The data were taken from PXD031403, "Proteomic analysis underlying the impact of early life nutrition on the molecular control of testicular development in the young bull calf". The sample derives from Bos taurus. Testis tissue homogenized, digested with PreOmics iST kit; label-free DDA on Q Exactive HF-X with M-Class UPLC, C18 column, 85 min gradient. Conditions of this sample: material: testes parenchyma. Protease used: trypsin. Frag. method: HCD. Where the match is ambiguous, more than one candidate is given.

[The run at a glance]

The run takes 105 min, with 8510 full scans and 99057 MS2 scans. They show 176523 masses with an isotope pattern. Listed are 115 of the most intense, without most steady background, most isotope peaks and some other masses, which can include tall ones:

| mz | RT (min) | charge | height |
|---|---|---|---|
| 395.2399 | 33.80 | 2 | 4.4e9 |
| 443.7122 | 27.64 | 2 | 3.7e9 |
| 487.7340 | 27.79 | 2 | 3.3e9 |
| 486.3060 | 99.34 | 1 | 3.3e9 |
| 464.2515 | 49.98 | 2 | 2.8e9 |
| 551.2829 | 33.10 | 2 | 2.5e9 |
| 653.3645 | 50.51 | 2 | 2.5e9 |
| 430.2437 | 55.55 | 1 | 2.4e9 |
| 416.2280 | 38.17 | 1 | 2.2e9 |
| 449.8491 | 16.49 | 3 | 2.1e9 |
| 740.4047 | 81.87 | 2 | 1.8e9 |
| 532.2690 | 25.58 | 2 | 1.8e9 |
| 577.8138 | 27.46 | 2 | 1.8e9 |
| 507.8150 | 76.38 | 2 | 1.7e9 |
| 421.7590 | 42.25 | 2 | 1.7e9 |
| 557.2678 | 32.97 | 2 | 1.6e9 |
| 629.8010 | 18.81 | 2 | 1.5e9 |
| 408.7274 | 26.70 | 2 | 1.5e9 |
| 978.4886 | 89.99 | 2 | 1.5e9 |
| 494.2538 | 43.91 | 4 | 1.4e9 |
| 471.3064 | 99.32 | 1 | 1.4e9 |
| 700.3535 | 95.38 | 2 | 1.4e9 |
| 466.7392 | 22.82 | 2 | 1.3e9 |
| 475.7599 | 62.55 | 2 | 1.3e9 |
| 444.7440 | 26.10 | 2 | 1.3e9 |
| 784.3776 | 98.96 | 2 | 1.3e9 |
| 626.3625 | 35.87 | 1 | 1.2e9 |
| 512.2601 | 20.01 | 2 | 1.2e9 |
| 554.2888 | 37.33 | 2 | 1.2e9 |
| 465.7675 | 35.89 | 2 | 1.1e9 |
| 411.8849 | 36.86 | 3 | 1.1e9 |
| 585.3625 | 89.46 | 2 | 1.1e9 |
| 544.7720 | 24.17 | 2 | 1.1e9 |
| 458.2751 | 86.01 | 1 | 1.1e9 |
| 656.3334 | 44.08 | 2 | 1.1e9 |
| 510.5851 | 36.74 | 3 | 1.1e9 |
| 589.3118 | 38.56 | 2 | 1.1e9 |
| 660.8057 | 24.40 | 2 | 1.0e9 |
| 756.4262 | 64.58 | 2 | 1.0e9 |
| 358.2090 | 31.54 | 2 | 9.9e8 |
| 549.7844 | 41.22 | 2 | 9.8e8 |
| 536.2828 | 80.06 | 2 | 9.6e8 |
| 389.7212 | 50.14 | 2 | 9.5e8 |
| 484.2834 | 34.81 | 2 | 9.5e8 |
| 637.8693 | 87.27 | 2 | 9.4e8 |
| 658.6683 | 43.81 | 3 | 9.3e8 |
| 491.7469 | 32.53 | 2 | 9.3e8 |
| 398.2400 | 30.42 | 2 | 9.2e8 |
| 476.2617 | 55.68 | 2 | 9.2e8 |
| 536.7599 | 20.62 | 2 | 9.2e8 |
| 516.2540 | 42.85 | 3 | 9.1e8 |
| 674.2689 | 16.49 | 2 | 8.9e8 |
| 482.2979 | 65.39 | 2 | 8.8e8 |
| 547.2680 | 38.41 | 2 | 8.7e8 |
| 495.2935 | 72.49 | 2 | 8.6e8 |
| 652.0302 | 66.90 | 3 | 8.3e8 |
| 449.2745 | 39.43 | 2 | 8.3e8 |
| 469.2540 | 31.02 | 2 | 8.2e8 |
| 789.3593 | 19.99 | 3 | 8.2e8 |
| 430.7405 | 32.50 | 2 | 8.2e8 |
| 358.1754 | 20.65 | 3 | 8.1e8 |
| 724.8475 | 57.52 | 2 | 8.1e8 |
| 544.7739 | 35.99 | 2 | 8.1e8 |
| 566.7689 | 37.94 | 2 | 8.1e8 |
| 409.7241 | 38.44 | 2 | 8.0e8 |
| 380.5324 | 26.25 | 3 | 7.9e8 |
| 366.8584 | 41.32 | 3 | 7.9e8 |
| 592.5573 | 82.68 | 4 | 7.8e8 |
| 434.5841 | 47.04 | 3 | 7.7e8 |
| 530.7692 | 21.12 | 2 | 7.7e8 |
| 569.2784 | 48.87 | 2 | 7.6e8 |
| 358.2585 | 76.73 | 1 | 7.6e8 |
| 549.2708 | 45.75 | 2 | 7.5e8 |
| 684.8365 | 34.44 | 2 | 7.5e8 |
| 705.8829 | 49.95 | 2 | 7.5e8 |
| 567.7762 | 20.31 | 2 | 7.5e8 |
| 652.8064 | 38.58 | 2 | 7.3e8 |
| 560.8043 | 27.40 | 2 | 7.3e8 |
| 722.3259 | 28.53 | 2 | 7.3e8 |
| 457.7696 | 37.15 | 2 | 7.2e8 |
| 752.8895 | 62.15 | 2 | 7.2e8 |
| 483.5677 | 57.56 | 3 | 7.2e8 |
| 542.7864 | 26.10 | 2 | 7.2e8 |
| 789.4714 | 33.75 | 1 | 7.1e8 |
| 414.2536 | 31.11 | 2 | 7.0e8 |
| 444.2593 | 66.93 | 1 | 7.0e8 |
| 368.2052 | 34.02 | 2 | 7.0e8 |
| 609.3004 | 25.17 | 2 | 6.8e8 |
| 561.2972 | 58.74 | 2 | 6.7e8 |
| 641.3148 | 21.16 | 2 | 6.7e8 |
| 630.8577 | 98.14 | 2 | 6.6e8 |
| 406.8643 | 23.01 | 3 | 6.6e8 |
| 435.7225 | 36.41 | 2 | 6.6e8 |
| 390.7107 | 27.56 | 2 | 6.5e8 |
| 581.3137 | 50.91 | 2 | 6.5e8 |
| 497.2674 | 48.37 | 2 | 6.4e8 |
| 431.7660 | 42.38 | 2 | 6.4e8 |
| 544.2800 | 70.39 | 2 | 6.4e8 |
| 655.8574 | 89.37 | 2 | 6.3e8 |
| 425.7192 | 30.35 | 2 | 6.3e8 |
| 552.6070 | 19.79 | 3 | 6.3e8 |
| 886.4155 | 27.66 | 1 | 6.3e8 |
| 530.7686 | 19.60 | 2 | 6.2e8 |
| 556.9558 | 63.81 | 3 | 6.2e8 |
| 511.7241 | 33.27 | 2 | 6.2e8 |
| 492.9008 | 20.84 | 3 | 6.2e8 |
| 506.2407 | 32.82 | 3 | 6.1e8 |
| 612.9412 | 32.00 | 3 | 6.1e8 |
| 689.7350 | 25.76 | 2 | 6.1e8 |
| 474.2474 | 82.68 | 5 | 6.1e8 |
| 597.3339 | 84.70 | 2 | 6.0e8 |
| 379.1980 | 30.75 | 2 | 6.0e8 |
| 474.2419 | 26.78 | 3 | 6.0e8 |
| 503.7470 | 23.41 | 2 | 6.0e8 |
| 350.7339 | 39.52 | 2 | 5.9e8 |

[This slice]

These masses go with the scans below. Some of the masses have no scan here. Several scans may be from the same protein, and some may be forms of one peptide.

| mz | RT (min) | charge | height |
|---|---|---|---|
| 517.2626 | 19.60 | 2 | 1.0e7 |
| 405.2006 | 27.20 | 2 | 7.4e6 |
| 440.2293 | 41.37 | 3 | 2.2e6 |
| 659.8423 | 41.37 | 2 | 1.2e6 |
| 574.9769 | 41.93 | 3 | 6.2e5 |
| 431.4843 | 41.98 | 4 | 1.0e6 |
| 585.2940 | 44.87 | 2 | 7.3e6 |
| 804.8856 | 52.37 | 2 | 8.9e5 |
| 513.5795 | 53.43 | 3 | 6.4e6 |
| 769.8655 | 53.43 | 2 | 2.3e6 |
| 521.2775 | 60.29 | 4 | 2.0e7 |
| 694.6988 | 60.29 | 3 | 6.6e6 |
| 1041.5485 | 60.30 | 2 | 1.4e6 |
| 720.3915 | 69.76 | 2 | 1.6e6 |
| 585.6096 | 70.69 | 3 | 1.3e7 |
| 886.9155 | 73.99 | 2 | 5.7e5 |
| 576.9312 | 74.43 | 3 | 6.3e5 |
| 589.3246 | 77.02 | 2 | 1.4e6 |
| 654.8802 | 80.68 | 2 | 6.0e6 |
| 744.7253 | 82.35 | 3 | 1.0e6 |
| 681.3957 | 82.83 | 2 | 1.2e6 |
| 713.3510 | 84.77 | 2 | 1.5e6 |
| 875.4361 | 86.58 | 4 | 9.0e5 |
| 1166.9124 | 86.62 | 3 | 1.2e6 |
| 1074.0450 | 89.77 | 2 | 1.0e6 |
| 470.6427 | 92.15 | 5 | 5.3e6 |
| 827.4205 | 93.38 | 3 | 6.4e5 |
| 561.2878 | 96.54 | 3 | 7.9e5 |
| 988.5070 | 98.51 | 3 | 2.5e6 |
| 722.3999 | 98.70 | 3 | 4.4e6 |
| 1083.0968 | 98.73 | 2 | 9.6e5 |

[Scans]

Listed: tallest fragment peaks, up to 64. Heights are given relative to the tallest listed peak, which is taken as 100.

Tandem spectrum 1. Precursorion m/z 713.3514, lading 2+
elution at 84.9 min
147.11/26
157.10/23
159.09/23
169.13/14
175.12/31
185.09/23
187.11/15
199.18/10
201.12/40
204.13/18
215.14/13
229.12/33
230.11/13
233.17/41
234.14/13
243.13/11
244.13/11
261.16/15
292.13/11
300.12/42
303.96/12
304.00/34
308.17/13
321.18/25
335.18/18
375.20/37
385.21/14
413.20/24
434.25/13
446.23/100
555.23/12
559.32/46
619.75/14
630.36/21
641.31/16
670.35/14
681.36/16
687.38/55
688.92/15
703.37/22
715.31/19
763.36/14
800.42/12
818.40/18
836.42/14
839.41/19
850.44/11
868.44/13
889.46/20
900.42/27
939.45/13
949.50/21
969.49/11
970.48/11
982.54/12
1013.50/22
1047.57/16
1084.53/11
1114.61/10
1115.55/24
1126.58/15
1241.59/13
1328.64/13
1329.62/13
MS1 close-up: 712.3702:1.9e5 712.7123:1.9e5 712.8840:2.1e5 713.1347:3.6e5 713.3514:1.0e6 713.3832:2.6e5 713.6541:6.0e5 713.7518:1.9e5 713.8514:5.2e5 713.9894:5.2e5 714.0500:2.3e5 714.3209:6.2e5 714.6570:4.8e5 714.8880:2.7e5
Assigned peaks: 147.11 y1+; 234.14 y2+; 321.18 y3+; 900.42 y8+; 1013.50 y9+; 1126.58 y10+; 1241.59 y11+; 1328.64 y12+; 185.09 b2+; 300.12 b3+; 413.20 b4+; 641.31 b6+; 836.42 y8-CH4SO+; 949.50 y9-CH4SO+; 157.10 a2+; 385.21 a4+
Interpretation: PSDLLDM(ox)FGISSK - confident
From: Transketolase-like protein 1 (TKTL1, Q2NL26)

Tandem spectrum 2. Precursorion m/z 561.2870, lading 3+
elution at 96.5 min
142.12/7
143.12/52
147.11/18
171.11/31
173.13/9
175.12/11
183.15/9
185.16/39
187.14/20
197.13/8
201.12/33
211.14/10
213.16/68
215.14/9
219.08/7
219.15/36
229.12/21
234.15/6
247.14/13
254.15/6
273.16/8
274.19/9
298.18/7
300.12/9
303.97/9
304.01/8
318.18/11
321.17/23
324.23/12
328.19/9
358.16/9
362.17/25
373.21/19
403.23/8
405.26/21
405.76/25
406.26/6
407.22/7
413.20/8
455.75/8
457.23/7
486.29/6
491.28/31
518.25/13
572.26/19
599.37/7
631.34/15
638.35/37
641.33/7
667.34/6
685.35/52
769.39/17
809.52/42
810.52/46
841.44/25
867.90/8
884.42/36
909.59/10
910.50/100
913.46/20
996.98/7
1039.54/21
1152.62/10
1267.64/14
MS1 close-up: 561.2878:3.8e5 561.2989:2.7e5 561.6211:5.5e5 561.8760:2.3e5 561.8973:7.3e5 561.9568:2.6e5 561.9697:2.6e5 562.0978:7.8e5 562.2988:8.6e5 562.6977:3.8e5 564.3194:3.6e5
Relative to scan 1, the neutral mass is about 256.15 Da heavier. Recurring here: that scan's y1+, y2+ and y3+.
Assigned peaks: 147.11 y1+; 234.15 y2+; 321.17 y3+; 491.28 y5+; 638.35 y6+; 769.39 y7+; 884.42 y8+; 273.16 b3+; 572.26 b6+; 685.35 b7+; 913.46 b9+; 457.23 b9++; 667.34 b7-H2O+; 300.12 internal PSD; 318.18 internal FGI; 413.20 internal PSDL
Interpretation: SGKPSDLLDMFGISSK - confident
From: Transketolase-like protein 1 (TKTL1, Q2NL26)

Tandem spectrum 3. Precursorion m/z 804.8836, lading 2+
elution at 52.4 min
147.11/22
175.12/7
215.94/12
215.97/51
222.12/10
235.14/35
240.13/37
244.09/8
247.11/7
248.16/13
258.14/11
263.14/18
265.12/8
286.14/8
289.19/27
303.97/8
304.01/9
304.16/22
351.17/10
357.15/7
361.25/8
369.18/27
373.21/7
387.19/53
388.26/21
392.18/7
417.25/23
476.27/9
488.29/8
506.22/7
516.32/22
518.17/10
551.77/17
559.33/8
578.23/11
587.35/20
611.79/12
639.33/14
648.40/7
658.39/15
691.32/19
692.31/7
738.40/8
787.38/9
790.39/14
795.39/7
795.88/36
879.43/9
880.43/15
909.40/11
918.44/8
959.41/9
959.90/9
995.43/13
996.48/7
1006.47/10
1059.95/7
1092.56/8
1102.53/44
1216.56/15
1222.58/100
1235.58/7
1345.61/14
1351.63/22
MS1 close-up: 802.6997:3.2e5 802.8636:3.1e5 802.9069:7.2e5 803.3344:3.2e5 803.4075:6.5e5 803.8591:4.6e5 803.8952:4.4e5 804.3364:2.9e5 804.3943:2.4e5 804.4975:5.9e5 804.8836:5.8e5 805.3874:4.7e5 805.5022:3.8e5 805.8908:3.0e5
Assigned peaks: 147.11 y1+; 248.16 y2+; 361.25 y3+; 476.27 y4+; 639.33 y5+; 738.40 y6+; 996.48 y8+; 1222.58 y10+; 611.79 y10++; 1351.63 y11+; 258.14 b2+; 387.19 b3+; 240.13 b2-H2O+; 369.18 b3-H2O+; 795.88 precursor-H2O++; 392.18 internal EVY
Interpretation: EKEPEEEVYDLTK - confident
From: Fermitin family homolog 3 (FERMT3, Q32LP0)

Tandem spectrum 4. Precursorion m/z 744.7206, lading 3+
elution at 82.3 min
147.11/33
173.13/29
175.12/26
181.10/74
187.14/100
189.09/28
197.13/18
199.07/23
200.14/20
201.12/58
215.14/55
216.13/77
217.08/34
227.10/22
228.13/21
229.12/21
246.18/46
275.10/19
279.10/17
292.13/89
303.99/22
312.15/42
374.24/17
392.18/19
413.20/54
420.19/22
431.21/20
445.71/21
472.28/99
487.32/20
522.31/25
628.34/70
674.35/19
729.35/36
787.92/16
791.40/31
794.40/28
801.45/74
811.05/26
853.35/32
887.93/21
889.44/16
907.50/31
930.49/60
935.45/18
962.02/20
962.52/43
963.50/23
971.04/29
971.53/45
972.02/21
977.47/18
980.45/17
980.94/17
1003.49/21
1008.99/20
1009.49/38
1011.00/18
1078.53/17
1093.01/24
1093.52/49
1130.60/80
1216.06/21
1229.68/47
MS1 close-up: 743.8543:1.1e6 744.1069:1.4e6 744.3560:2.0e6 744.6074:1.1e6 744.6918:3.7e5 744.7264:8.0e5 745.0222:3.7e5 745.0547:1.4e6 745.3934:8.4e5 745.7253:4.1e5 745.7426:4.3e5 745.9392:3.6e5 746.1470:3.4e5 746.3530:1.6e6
Assigned peaks: 147.11 y1+; 246.18 y2+; 374.24 y3+; 487.32 y4+; 801.45 y7+; 930.49 y8+; 1130.60 y10+; 1229.68 y11+; 292.13 b2+; 420.19 b3+; 445.71 b7++; 1003.49 b8+; 962.02 y17-H2O++; 962.52 y17-NH3++; 275.10 b2-NH3+
Interpretation: YQQVFSHIVSLEGQEIQVK - probable
From: Zinc finger CCHC domain-containing protein 8 (ZCCHC8, F1MM78)

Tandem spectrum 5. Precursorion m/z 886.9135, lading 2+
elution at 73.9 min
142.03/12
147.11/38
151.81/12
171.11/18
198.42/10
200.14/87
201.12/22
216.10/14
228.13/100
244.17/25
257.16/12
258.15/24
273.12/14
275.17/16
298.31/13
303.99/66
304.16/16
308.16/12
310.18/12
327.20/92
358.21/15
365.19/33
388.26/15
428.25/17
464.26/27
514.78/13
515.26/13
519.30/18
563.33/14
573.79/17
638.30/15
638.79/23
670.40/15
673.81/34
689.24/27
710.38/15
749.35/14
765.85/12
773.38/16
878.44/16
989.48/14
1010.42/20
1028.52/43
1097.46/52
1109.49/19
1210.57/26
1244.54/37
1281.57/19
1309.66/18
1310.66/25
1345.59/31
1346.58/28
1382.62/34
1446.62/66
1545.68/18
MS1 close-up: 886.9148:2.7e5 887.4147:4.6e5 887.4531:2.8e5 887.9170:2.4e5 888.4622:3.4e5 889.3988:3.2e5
Assigned peaks: 147.11 y1+; 275.17 y2+; 388.26 y3+; 519.30 y4+; 749.35 y6+; 1010.42 y8+; 1097.46 y9+; 1244.54 y10+; 1345.59 y11+; 1446.62 y12+; 1545.68 y13+; 228.13 b2+; 327.20 b3+; 428.25 b4+; 257.16 y2-H2O+; 258.15 y2-NH3+; 1281.57 y11-CH4SO+; 1382.62 y12-CH4SO+; 310.18 b3-NH3+; 200.14 a2+; 201.12 internal VT
Interpretation: NLVTTFSNM(ox)DDMLQK - confident
From: Collagen type XV alpha 1 chain (COL15A1, F1MUC5)

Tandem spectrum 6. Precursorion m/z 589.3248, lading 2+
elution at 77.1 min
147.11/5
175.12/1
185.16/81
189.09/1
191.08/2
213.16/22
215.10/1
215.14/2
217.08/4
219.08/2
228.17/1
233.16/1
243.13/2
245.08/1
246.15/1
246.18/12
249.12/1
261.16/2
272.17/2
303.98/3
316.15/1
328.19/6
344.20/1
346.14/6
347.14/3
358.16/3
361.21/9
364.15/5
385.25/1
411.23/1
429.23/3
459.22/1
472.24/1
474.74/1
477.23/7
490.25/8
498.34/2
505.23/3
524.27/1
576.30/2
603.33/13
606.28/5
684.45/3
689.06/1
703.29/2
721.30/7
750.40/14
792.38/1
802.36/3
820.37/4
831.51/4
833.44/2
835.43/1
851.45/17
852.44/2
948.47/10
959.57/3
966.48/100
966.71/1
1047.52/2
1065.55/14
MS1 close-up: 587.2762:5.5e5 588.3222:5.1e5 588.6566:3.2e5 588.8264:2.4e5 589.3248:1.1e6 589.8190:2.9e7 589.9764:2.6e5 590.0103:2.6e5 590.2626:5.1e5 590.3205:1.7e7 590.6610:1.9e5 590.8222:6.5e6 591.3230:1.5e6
Assigned peaks: 175.12 y1+; 272.17 y2+; 385.25 y3+; 498.34 y4+; 684.45 y6+; 831.51 y7+; 959.57 y8+; 219.08 b2+; 347.14 b3+; 191.08 a2+
Interpretation: M(ox)AQFSVLLPR - probable
From: S-methyl-5'-thioadenosine phosphorylase (MTAP, Q3MHF7)
Probably mixed in: LVDTFLEDVK (2+, m/z 589.82): 147.11 y1+; 213.16 b2+; 246.18 y2+; 328.19 b3+; 361.21 y3+; 429.23 b4+; 490.25 y4+; 576.30 b5+; 603.33 y5+; 750.40 y6+; 851.45 y7+; 966.48 y8+; 1065.55 y9+

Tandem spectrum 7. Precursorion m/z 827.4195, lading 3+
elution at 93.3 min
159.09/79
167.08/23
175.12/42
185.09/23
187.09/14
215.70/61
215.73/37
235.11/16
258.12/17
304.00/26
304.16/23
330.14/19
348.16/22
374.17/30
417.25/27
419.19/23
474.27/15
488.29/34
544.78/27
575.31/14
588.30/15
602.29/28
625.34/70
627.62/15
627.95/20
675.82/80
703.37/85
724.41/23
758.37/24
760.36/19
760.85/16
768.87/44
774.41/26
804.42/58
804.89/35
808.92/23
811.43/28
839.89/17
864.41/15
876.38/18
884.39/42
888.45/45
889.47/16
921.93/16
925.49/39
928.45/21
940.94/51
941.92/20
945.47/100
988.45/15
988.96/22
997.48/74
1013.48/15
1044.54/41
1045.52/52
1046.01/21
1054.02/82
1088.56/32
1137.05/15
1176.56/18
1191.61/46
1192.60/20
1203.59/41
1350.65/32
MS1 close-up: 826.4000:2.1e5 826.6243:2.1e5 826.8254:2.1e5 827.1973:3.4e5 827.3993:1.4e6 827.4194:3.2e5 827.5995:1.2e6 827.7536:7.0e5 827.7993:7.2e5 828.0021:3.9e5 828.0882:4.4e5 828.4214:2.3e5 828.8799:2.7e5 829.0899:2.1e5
Assigned peaks: 175.12 y1+; 304.16 y2+; 417.25 y3+; 474.27 y4+; 575.31 y5+; 703.37 y7+; 774.41 y8+; 888.45 y9+; 945.47 y10+; 1044.54 y11+; 1191.61 y12+; 808.92 y17++; 374.17 b4+; 588.30 b6+; 864.41 b8+; 1176.56 b12+; 928.45 y10-NH3+; 1045.52 y21-NH3++
Interpretation: SSQALTFEPSAGIFVGNAGATGLER - confident
From: Collagen type XV alpha 1 chain (COL15A1, F1MUC5)

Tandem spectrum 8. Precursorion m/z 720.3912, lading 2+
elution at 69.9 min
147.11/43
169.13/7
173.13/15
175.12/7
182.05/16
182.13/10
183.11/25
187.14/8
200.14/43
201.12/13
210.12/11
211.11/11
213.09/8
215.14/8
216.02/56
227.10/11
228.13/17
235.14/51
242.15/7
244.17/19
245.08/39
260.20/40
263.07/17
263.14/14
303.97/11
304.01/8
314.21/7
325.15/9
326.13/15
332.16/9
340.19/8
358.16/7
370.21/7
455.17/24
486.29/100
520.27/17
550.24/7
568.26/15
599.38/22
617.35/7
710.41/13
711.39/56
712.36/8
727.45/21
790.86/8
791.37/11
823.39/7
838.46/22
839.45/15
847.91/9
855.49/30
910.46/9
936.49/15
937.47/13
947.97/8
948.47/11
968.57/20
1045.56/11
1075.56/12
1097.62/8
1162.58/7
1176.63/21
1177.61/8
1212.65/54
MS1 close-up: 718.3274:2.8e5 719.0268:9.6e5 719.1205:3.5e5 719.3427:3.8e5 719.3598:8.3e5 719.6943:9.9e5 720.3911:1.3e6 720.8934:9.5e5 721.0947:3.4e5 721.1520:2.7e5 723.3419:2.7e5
Assigned peaks: 147.11 y1+; 260.20 y2+; 486.29 y4+; 599.38 y5+; 855.49 y7+; 968.57 y8+; 1097.62 y9+; 1212.65 y10+; 228.13 b2+; 710.41 y6-NH3+; 838.46 y7-NH3+; 210.12 b2-H2O+; 211.11 b2-NH3+; 325.15 b3-H2O+; 326.13 b3-NH3+; 455.17 b4-NH3+; 568.26 b5-NH3+; 823.39 b7-H2O+; 936.49 b8-H2O+; 937.47 b8-NH3+; 1162.58 b10-H2O+; 200.14 a2+; 711.39 precursor-H2O++; 227.10 internal PE; 242.15 internal LQ; 245.08 internal DE; 340.19 internal LPE; 358.16 internal DEL; 370.21 internal LQQ
Interpretation: QVDELQQLPELK - confident
From: Signal transducer and activator of transcription (STAT2, E1B8Z4)

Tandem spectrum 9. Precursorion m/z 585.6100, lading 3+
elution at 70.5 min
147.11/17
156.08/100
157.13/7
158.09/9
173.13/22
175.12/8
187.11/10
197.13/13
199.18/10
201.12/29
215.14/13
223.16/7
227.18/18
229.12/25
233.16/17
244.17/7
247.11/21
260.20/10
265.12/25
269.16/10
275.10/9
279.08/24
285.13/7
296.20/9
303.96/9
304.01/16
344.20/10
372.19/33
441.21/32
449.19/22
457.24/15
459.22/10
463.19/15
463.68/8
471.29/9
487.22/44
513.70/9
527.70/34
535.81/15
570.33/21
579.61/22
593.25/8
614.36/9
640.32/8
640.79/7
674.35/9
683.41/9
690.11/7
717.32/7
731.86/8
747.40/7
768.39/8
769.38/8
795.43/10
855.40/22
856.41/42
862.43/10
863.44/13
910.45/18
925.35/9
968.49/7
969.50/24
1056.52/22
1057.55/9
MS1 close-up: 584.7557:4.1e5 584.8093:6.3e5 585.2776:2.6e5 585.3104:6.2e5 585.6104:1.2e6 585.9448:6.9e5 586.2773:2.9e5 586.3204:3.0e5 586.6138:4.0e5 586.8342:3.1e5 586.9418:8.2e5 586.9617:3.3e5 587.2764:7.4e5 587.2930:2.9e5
Assigned peaks: 156.08 y1+; 269.16 y2+; 457.24 y4+; 570.33 y5+; 683.41 y6+; 674.35 y11++; 731.86 y12++; 593.25 b9++; 275.10 b2-H2O+; 925.35 b7-H2O+; 463.19 b7-H2O++; 463.68 b7-NH3++; 527.70 b8-H2O++; 640.79 b10-H2O++; 265.12 a2+; 579.61 precursor-H2O+++
Interpretation: EYDNHFHELLSTLH - confident
From: Ammonium transporter Rh type A (RHAG, Q9GKN7)

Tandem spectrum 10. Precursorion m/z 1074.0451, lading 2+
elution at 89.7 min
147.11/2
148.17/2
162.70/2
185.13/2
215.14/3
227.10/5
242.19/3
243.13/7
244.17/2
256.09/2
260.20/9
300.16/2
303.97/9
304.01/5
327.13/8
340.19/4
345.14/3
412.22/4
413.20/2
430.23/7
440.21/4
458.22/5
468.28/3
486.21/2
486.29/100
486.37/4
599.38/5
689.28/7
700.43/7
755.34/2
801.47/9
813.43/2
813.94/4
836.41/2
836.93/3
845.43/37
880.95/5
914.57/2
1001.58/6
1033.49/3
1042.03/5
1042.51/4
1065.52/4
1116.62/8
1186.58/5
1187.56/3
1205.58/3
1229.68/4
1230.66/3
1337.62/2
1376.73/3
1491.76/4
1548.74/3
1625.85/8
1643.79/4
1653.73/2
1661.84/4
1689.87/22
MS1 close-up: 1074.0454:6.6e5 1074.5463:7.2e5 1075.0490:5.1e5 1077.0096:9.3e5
Assigned peaks: 147.11 y1+; 260.20 y2+; 486.29 y4+; 599.38 y5+; 700.43 y6+; 801.47 y7+; 1001.58 y9+; 1116.62 y10+; 1376.73 y12+; 1491.76 y13+; 1689.87 y15+; 845.43 y15++; 880.95 y16++; 243.13 b2+; 300.16 b3+; 458.22 b5+; 242.19 y2-H2O+; 468.28 y4-H2O+; 813.43 y15-CH4SO++; 440.21 b5-H2O+; 1643.79 b16-H2O+; 215.14 a2+; 430.23 a5+; 1065.52 precursor-NH3++; 227.10 internal PE; 340.19 internal IPE; 345.14 internal EGSA; 689.28 internal PTDM(ox)LD
Interpretation: LEGSAPTDM(ox)LDSLTTIPELK - confident
From: Fermitin family homolog 3 (FERMT3, Q32LP0)

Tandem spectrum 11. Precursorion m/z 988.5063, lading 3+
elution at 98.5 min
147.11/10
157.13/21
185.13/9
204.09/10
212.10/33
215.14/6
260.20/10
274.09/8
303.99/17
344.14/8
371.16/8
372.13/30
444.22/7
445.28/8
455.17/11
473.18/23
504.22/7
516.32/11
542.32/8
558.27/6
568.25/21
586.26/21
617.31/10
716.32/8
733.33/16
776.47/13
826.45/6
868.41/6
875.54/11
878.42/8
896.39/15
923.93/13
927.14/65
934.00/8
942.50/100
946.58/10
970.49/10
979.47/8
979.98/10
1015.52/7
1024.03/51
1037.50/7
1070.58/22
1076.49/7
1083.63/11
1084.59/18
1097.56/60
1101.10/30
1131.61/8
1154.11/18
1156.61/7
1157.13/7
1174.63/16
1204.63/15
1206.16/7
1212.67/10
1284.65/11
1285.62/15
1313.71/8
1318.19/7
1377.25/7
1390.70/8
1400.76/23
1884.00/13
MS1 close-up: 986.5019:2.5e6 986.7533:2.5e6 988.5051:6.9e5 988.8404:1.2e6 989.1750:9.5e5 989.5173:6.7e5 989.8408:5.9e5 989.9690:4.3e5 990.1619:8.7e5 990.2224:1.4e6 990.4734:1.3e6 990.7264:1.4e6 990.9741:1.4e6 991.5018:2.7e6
Assigned peaks: 147.11 y1+; 260.20 y2+; 445.28 y4+; 516.32 y5+; 776.47 y7+; 875.54 y8+; 946.58 y9+; 1083.63 y10+; 542.32 y10++; 1212.67 y11+; 1313.71 y12+; 1400.76 y13+; 1884.00 y18+; 942.50 y18++; 1024.03 y19++; 1097.56 y20++; 1154.11 y21++; 1204.63 y22++; 1284.65 y23++; 927.14 y25+++; 185.13 b2+; 934.00 y18-NH3++; 1015.52 y19-NH3++; 157.13 a2+; 212.10 internal PN; 215.14 internal TI; 371.16 internal PSDA; 372.13 internal PNC(cam); 473.18 internal PNC(cam)T; 586.26 internal PNC(cam)TI
Interpretation: AIPNC(cam)TIFYPSDAISTEHAVFLAANIK - confident
From: Transketolase-like protein 1 (TKTL1, Q2NL26)

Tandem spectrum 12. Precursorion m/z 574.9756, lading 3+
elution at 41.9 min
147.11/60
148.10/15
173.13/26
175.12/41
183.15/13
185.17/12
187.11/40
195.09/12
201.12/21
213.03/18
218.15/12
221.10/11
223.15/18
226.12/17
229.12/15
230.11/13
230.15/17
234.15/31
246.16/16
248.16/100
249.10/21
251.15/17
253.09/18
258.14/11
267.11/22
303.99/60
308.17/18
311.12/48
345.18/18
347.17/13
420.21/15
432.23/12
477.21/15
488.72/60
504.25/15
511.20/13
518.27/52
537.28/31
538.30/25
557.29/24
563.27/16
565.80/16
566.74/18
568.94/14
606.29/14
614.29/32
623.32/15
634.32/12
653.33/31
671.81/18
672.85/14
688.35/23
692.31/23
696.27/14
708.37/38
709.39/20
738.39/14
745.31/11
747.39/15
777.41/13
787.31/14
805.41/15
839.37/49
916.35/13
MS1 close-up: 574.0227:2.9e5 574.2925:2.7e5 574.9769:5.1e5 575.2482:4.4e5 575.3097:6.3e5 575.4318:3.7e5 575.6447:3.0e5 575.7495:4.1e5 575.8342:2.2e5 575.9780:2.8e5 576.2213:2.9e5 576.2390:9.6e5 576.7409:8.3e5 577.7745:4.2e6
Assigned peaks: 147.11 y1+; 248.16 y2+; 420.21 y4+; 747.39 y7+; 672.85 y12++; 708.37 y13++; 518.27 y14+++; 805.41 y15++; 537.28 y15+++; 308.17 b3+; 432.23 b8++; 538.30 b10++; 738.39 b14++; 230.15 y2-H2O+; 345.18 y3-H2O+
Interpretation: LGHANDRVIVLDGDTK - confident
From: Transketolase-like protein 1 (TKTL1, Q2NL26)

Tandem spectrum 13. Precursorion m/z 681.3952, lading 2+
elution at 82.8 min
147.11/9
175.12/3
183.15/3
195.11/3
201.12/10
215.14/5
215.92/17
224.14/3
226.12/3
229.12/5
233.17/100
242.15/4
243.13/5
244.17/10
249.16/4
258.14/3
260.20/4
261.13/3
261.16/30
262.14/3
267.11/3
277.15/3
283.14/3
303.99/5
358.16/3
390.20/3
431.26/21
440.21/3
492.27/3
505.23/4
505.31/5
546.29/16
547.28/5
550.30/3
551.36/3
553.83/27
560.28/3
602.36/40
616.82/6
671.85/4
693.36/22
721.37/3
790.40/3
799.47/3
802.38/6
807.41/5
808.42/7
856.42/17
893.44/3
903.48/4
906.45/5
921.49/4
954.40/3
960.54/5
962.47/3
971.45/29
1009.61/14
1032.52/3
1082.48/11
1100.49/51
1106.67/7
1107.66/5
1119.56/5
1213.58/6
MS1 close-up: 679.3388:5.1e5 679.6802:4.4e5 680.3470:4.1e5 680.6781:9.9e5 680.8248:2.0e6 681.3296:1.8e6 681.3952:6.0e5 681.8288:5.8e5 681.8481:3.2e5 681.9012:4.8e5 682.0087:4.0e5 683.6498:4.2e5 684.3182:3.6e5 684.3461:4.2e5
Assigned peaks: 147.11 y1+; 244.17 y2+; 551.36 y5+; 799.47 y7+; 1009.61 y9+; 505.31 y9++; 1106.67 y10+; 553.83 y10++; 602.36 y11++
Interpretation: GTPPPIFTPPLPK - confident
From: Zinc finger CCHC domain-containing protein 8 (ZCCHC8, F1MM78)
Probably mixed in: FLEDYFDGNLK (2+, m/z 680.82): 260.20 y2+; 261.16 b2+; 390.20 b3+; 431.26 y4+; 546.29 y5+; 693.36 y6+; 856.42 y7+; 971.45 y8+; 1100.49 y9+; 1213.58 y10+

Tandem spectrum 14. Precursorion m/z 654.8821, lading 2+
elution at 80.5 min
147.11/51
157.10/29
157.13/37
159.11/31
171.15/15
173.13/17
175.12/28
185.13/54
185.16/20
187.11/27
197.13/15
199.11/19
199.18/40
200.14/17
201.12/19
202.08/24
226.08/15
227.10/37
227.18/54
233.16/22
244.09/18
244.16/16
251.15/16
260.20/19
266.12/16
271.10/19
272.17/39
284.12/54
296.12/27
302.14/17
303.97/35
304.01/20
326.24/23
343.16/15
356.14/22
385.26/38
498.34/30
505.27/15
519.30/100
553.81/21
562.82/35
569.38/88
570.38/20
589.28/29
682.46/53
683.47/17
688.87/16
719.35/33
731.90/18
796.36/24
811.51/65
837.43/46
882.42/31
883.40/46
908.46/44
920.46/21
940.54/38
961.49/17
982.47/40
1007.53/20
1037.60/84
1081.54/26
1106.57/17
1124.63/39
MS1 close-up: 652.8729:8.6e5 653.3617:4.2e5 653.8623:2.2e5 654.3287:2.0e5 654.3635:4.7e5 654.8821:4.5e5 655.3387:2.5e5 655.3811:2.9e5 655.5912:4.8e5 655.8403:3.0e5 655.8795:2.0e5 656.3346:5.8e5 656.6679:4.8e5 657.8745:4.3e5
Assigned peaks: 175.12 y1+; 272.17 y2+; 385.26 y3+; 498.34 y4+; 569.38 y5+; 682.46 y6+; 811.51 y7+; 940.54 y8+; 519.30 y9++; 1124.63 y10+; 562.82 y10++; 185.13 b2+; 1037.60 b10+; 553.81 y10-H2O++; 157.13 a2+; 244.16 a3+; 356.14 internal PEE
Interpretation: LASPEEIALLPR - confident
From: 5-formyltetrahydrofolate cyclo-ligase (MTHFS, Q1RMT3)

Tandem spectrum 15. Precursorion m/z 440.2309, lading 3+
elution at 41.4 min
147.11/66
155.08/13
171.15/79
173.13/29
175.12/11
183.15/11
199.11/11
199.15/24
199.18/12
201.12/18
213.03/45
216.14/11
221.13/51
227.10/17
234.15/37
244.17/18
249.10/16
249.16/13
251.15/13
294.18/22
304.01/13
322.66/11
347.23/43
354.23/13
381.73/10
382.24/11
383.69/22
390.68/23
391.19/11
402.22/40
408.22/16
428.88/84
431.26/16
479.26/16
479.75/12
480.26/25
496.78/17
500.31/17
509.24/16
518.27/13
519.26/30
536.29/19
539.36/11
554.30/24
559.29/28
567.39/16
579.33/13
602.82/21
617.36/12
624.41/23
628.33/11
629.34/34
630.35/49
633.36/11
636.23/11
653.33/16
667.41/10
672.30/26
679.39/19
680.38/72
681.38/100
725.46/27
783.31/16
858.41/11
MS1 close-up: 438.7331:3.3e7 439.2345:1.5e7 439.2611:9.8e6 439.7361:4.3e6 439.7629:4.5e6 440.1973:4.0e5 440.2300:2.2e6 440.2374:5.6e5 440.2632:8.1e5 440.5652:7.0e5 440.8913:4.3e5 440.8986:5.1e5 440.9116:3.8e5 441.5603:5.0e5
Assigned peaks: 147.11 y1+; 234.15 y2+; 347.23 y3+; 382.24 y6++; 496.78 y8++; 554.30 y9++; 602.82 y10++; 402.22 y10+++; 216.14 y2-H2O+
Interpretation: NPDNDRFILSK - probable
From: Transketolase-like protein 1 (TKTL1, Q2NL26)

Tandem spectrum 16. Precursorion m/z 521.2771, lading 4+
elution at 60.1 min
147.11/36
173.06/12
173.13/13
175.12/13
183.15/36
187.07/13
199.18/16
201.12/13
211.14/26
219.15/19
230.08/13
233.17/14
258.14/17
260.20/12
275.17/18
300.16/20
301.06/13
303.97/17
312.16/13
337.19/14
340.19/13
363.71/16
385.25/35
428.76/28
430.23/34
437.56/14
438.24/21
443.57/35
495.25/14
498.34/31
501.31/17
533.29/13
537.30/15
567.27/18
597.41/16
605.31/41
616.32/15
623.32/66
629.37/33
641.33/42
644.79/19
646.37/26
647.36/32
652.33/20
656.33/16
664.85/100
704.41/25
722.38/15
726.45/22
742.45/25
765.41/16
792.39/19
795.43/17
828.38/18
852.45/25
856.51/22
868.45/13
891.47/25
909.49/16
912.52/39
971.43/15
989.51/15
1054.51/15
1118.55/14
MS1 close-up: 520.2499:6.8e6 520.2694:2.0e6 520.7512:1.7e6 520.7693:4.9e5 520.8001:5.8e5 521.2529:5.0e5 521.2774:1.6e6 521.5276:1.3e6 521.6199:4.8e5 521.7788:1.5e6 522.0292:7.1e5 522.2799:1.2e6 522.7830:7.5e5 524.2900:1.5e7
Assigned peaks: 147.11 y1+; 275.17 y2+; 438.24 y3+; 537.30 y4+; 652.33 y5+; 765.41 y6+; 852.45 y7+; 989.51 y8+; 495.25 y8++; 1118.55 y9+; 616.32 y10++; 664.85 y11++; 443.57 y11+++; 623.32 y16+++; 641.33 b6+; 258.14 y2-NH3+; 656.33 y11-NH3++; 312.16 b6-H2O++; 340.19 internal PLE
Interpretation: LTHSTTLPLEHSIDVYQK - confident
From: Transketolase-like protein 1 (TKTL1, Q2NL26)

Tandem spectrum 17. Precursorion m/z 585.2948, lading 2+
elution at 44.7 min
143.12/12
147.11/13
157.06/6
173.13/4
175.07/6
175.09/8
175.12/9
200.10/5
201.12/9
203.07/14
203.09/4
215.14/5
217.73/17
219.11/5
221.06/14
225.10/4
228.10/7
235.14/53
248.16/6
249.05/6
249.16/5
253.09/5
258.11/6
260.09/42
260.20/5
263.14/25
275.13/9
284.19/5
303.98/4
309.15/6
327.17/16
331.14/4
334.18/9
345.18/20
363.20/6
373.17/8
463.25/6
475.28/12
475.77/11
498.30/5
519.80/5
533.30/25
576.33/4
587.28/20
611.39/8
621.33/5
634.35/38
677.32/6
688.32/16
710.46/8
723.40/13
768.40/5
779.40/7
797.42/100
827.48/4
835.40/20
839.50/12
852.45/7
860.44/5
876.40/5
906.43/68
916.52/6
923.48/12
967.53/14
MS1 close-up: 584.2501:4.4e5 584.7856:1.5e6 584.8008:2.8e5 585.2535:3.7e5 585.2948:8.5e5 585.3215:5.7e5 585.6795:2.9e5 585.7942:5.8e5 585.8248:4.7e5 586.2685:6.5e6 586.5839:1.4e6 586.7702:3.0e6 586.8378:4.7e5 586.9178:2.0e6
Assigned peaks: 175.12 y1+; 363.20 y3+; 533.30 y5+; 634.35 y6+; 797.42 y7+; 967.53 y9+; 203.07 b2+; 260.09 b3+; 373.17 b4+; 779.40 y7-H2O+; 175.07 a2+; 345.18 a4+; 334.18 internal GIY
Interpretation: SDGIYTGLSTR - confident
From: High affinity immunoglobulin epsilon receptor subunit gamma (FCER1G, Q9BDR7)

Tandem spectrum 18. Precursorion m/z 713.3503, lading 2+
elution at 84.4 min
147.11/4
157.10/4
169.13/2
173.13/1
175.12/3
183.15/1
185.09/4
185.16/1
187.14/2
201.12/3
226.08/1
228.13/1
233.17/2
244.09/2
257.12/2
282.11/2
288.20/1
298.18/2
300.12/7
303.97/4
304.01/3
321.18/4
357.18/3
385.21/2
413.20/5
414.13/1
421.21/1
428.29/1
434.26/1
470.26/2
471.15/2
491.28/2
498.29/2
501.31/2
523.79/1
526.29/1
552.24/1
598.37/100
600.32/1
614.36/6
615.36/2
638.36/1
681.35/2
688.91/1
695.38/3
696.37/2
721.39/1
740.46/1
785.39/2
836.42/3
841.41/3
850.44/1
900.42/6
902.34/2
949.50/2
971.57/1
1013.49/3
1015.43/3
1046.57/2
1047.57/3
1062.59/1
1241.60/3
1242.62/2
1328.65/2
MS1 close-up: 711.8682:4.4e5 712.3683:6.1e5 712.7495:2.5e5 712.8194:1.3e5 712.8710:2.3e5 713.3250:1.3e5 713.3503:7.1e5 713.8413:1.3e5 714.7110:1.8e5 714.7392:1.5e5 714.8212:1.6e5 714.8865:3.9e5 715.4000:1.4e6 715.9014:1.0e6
The same precursor as scan 1. The peaks in common include scan 1's b3+, b4+, y1+, y3+, y8+, y9+, y11+ and y12+.
Assigned peaks: 147.11 y1+; 321.18 y3+; 434.26 y4+; 491.28 y5+; 785.39 y7+; 900.42 y8+; 1013.49 y9+; 1241.60 y11+; 1328.65 y12+; 185.09 b2+; 300.12 b3+; 413.20 b4+; 526.29 b5+; 721.39 y7-CH4SO+; 836.42 y8-CH4SO+; 949.50 y9-CH4SO+; 282.11 b3-H2O+; 157.10 a2+; 385.21 a4+; 498.29 a5+
Interpretation: PSDLLDM(ox)FGISSK - confident
From: Transketolase-like protein 1 (TKTL1, Q2NL26)

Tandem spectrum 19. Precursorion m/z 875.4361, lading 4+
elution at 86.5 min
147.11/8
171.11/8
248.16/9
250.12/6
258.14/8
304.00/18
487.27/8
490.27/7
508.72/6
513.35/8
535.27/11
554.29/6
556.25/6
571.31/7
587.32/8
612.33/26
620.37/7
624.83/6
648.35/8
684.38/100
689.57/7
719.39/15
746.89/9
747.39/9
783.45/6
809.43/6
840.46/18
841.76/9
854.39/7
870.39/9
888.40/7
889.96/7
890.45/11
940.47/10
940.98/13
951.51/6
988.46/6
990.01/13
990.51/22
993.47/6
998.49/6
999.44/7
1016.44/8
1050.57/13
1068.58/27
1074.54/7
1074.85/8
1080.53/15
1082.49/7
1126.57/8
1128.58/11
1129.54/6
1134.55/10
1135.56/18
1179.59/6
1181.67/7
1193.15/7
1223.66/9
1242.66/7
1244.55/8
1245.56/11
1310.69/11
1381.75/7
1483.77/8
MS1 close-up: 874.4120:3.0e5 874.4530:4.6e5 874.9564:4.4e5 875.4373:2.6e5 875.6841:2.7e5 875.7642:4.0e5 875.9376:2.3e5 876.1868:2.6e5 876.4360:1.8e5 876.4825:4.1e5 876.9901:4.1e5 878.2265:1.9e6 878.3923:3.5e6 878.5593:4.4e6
Assigned peaks: 147.11 y1+; 248.16 y2+; 535.27 y5+; 648.35 y6+; 719.39 y7+; 1223.66 y13+; 612.33 y13++; 1483.77 y15+; 889.96 y18++; 940.47 y19++; 990.01 y20++; 1016.44 b9+; 1244.55 b11+; 556.25 b5-H2O+; 1129.54 b20-H2O++; 258.14 internal VTG; 940.98 y19++ M+1; 990.51 y20++ M+1
Interpretation: QYPANQGQEVEYLVTGTHPYPPGPGVALTADTK - probable
From: Pleiotropic regulator 1 (PLRG1, Q2KID6)

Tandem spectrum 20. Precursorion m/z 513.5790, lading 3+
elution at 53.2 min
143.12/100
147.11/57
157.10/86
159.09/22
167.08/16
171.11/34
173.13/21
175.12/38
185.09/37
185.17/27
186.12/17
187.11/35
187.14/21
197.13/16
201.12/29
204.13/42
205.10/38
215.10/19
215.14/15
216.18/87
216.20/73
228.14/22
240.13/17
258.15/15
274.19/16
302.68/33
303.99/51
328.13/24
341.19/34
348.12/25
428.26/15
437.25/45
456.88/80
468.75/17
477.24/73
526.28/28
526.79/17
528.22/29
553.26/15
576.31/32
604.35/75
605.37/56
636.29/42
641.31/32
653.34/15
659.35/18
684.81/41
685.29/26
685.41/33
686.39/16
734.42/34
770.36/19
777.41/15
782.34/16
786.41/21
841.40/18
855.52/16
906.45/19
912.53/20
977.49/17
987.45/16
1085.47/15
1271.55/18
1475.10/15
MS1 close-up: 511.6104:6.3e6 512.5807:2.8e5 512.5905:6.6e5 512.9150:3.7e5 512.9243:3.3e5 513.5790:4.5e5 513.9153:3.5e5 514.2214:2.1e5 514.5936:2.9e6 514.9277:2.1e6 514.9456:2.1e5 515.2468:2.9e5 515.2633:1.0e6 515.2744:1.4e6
Assigned peaks: 147.11 y1+; 204.13 y2+; 341.19 y3+; 641.31 y5+; 770.36 y6+; 841.40 y7+; 1085.47 y9+; 1271.55 y11+; 636.29 y11++; 684.81 y12++; 456.88 y12+++; 171.11 b2+; 186.12 y2-H2O+; 187.11 y2-NH3+; 143.12 a2+; 159.09 imm W
Interpretation: GIPSVEDAENWHGK - confident
From: Transketolase-like protein 1 (TKTL1, Q2NL26)

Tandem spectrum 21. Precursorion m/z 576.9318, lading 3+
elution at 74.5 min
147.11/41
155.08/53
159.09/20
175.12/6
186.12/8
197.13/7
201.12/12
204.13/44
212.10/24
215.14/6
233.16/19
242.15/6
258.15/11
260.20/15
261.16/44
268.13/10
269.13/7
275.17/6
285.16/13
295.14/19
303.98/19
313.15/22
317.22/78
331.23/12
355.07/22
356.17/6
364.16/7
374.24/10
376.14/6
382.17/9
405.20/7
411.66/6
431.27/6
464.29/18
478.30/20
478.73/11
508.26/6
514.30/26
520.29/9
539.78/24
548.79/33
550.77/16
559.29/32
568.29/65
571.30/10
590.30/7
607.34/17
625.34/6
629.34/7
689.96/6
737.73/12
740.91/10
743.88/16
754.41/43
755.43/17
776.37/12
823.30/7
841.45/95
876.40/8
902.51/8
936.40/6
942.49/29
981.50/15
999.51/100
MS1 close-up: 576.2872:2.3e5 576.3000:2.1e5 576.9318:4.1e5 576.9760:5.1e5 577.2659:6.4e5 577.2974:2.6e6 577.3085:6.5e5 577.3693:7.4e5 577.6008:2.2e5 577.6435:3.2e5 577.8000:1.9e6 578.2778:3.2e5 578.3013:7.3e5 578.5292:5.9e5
Assigned peaks: 147.11 y1+; 275.17 y2+; 590.30 y4+; 776.37 y5+; 258.15 y2-NH3+; 942.49 y7-H2O+; 376.14 b6-H2O++; 823.30 b7-NH3+; 411.66 b7-H2O++; 936.40 b8-NH3+; 159.09 imm W
Interpretation: QDWSDHAIWWEQK - unlikely
From: Fermitin family homolog 3 (FERMT3, Q32LP0), if the peptide is right
Probably mixed in: GPGTSFEFALK (2+, m/z 577.30): 155.08 b2+; 212.10 b3+; 260.20 y2+; 313.15 b4+; 331.23 y3+; 478.30 y4+; 607.34 y5+; 754.41 y6+; 841.45 y7+; 999.51 y9+

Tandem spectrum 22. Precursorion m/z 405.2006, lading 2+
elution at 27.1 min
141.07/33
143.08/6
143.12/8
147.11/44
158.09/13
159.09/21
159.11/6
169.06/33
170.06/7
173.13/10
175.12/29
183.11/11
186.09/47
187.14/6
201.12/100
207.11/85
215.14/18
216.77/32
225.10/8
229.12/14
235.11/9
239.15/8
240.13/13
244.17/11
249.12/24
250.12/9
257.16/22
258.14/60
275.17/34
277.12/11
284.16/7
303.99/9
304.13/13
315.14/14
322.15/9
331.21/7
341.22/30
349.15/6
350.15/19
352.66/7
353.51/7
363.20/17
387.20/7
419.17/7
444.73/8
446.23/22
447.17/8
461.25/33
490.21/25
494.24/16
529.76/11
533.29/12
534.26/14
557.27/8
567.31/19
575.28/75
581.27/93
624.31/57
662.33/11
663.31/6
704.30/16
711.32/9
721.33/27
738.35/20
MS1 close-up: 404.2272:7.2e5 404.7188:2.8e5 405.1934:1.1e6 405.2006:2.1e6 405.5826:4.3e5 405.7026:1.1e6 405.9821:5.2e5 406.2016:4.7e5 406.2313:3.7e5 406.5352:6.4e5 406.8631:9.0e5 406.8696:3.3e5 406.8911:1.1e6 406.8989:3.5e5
Assigned peaks: 175.12 y1+; 461.25 y4+; 624.31 y5+; 738.35 y6+; 186.09 b2+; 349.15 b3+; 721.33 y6-NH3+; 169.06 b2-NH3+; 158.09 a2+
Interpretation: ANYQTGR - probable
From: Ubiquitin-conjugating enzyme E2 U (UBE2U, A6H745)

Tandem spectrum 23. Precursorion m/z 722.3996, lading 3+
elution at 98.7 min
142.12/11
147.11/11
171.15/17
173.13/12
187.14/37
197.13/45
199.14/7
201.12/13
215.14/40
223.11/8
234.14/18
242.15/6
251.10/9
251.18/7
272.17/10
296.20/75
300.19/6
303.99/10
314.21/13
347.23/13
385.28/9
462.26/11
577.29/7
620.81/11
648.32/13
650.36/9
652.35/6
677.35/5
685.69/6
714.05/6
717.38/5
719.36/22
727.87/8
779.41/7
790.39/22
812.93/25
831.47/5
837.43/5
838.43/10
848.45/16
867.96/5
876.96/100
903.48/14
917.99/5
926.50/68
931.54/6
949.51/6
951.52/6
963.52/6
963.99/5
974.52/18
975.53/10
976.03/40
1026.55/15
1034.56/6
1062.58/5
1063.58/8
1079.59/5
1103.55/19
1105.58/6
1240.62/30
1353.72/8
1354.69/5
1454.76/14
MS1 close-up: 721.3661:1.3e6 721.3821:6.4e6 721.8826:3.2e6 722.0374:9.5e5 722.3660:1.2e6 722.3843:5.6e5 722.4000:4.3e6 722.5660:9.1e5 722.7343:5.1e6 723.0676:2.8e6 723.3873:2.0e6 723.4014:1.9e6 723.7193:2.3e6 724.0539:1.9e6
Assigned peaks: 147.11 y1+; 234.14 y2+; 347.23 y3+; 462.26 y4+; 577.29 y5+; 648.32 y6+; 719.36 y7+; 790.39 y8+; 903.48 y9+; 974.52 y10+; 1103.55 y11+; 1240.62 y12+; 620.81 y12++; 677.35 y13++; 1454.76 y14+; 727.87 y14++; 812.93 y16++; 848.45 y17++; 876.96 y18++; 926.50 y19++; 976.03 y20++; 1026.55 y21++; 215.14 b2+; 314.21 b3+; 867.96 y18-H2O++; 917.99 y19-NH3++; 197.13 b2-H2O+; 296.20 b3-H2O+; 187.14 a2+; 171.15 internal VV-CO; 173.13 internal TV-CO; 199.14 internal VV; 201.12 internal TV; 242.15 internal AGI; 300.19 internal TVV
Interpretation: ITVVGAGITLHEALAAADDLSK - confident
From: Transketolase-like protein 1 (TKTL1, Q2NL26)

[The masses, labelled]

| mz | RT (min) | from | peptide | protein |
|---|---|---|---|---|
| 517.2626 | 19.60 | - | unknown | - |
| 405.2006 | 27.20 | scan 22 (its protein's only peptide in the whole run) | ANYQTGR | UBE2U (rests on one peptide) |
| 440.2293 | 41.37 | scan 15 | NPDNDRFILSK | TKTL1 |
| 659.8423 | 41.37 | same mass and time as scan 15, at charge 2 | NPDNDRFILSK | TKTL1 |
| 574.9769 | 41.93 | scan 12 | LGHANDRVIVLDGDTK | TKTL1 |
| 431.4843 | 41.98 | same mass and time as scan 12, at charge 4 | LGHANDRVIVLDGDTK | TKTL1 |
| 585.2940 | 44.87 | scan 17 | SDGIYTGLSTR | FCER1G |
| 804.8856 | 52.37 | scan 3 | EKEPEEEVYDLTK | FERMT3 |
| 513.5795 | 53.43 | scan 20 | GIPSVEDAENWHGK | TKTL1 |
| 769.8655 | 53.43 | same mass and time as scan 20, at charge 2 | GIPSVEDAENWHGK | TKTL1 |
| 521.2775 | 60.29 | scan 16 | LTHSTTLPLEHSIDVYQK | TKTL1 |
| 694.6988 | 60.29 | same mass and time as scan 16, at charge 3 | LTHSTTLPLEHSIDVYQK | TKTL1 |
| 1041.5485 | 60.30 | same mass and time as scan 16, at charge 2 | LTHSTTLPLEHSIDVYQK | TKTL1 |
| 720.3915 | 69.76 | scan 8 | QVDELQQLPELK | STAT2 |
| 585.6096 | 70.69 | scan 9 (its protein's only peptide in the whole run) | EYDNHFHELLSTLH | RHAG (rests on one peptide) |
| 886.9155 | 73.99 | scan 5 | NLVTTFSNM(ox)DDMLQK | COL15A1 |
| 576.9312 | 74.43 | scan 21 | QDWSDHAIWWEQK (only a guess) | FERMT3, if the peptide is right |
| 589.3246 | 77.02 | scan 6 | M(ox)AQFSVLLPR | MTAP |
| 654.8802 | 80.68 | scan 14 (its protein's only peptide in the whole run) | LASPEEIALLPR | MTHFS (rests on one peptide) |
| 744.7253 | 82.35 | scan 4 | YQQVFSHIVSLEGQEIQVK | ZCCHC8 |
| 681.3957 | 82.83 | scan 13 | GTPPPIFTPPLPK | ZCCHC8 |
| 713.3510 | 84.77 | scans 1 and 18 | PSDLLDM(ox)FGISSK | TKTL1 |
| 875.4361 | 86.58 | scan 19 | QYPANQGQEVEYLVTGTHPYPPGPGVALTADTK | PLRG1 |
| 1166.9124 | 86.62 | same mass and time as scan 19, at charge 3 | QYPANQGQEVEYLVTGTHPYPPGPGVALTADTK | PLRG1 |
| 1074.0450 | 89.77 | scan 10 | LEGSAPTDM(ox)LDSLTTIPELK | FERMT3 |
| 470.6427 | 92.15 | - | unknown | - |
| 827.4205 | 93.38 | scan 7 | SSQALTFEPSAGIFVGNAGATGLER | COL15A1 |
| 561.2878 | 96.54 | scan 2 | SGKPSDLLDMFGISSK | TKTL1 |
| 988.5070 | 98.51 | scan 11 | AIPNC(cam)TIFYPSDAISTEHAVFLAANIK | TKTL1 |
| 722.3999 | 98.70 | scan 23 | ITVVGAGITLHEALAAADDLSK | TKTL1 |
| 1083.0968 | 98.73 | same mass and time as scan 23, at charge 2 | ITVVGAGITLHEALAAADDLSK | TKTL1 |

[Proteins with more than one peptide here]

- Scans 1, 2, 11, 12, 15, 16, 18, 20 and 23: 8 peptides of Transketolase-like protein 1 (TKTL1, Q2NL26). These scans cover residues 74-84, 158-175, 221-234, 302-317, 413-439, 477-498 and 569-584 of its 596 residues.
- Scans 3 and 10: 2 peptides of Fermitin family homolog 3 (FERMT3, Q32LP0). These scans cover residues 154-166 and 334-353 of its 665 residues. Scan 21 may belong here too.
- Scans 4 and 13: 2 peptides of Zinc finger CCHC domain-containing protein 8 (ZCCHC8, F1MM78). These scans cover residues 202-220 and 478-490 of its 707 residues.
- Scans 5 and 7: 2 peptides of Collagen type XV alpha 1 chain (COL15A1, F1MUC5). These scans cover residues 186-210 and 1128-1142 of its 1383 residues.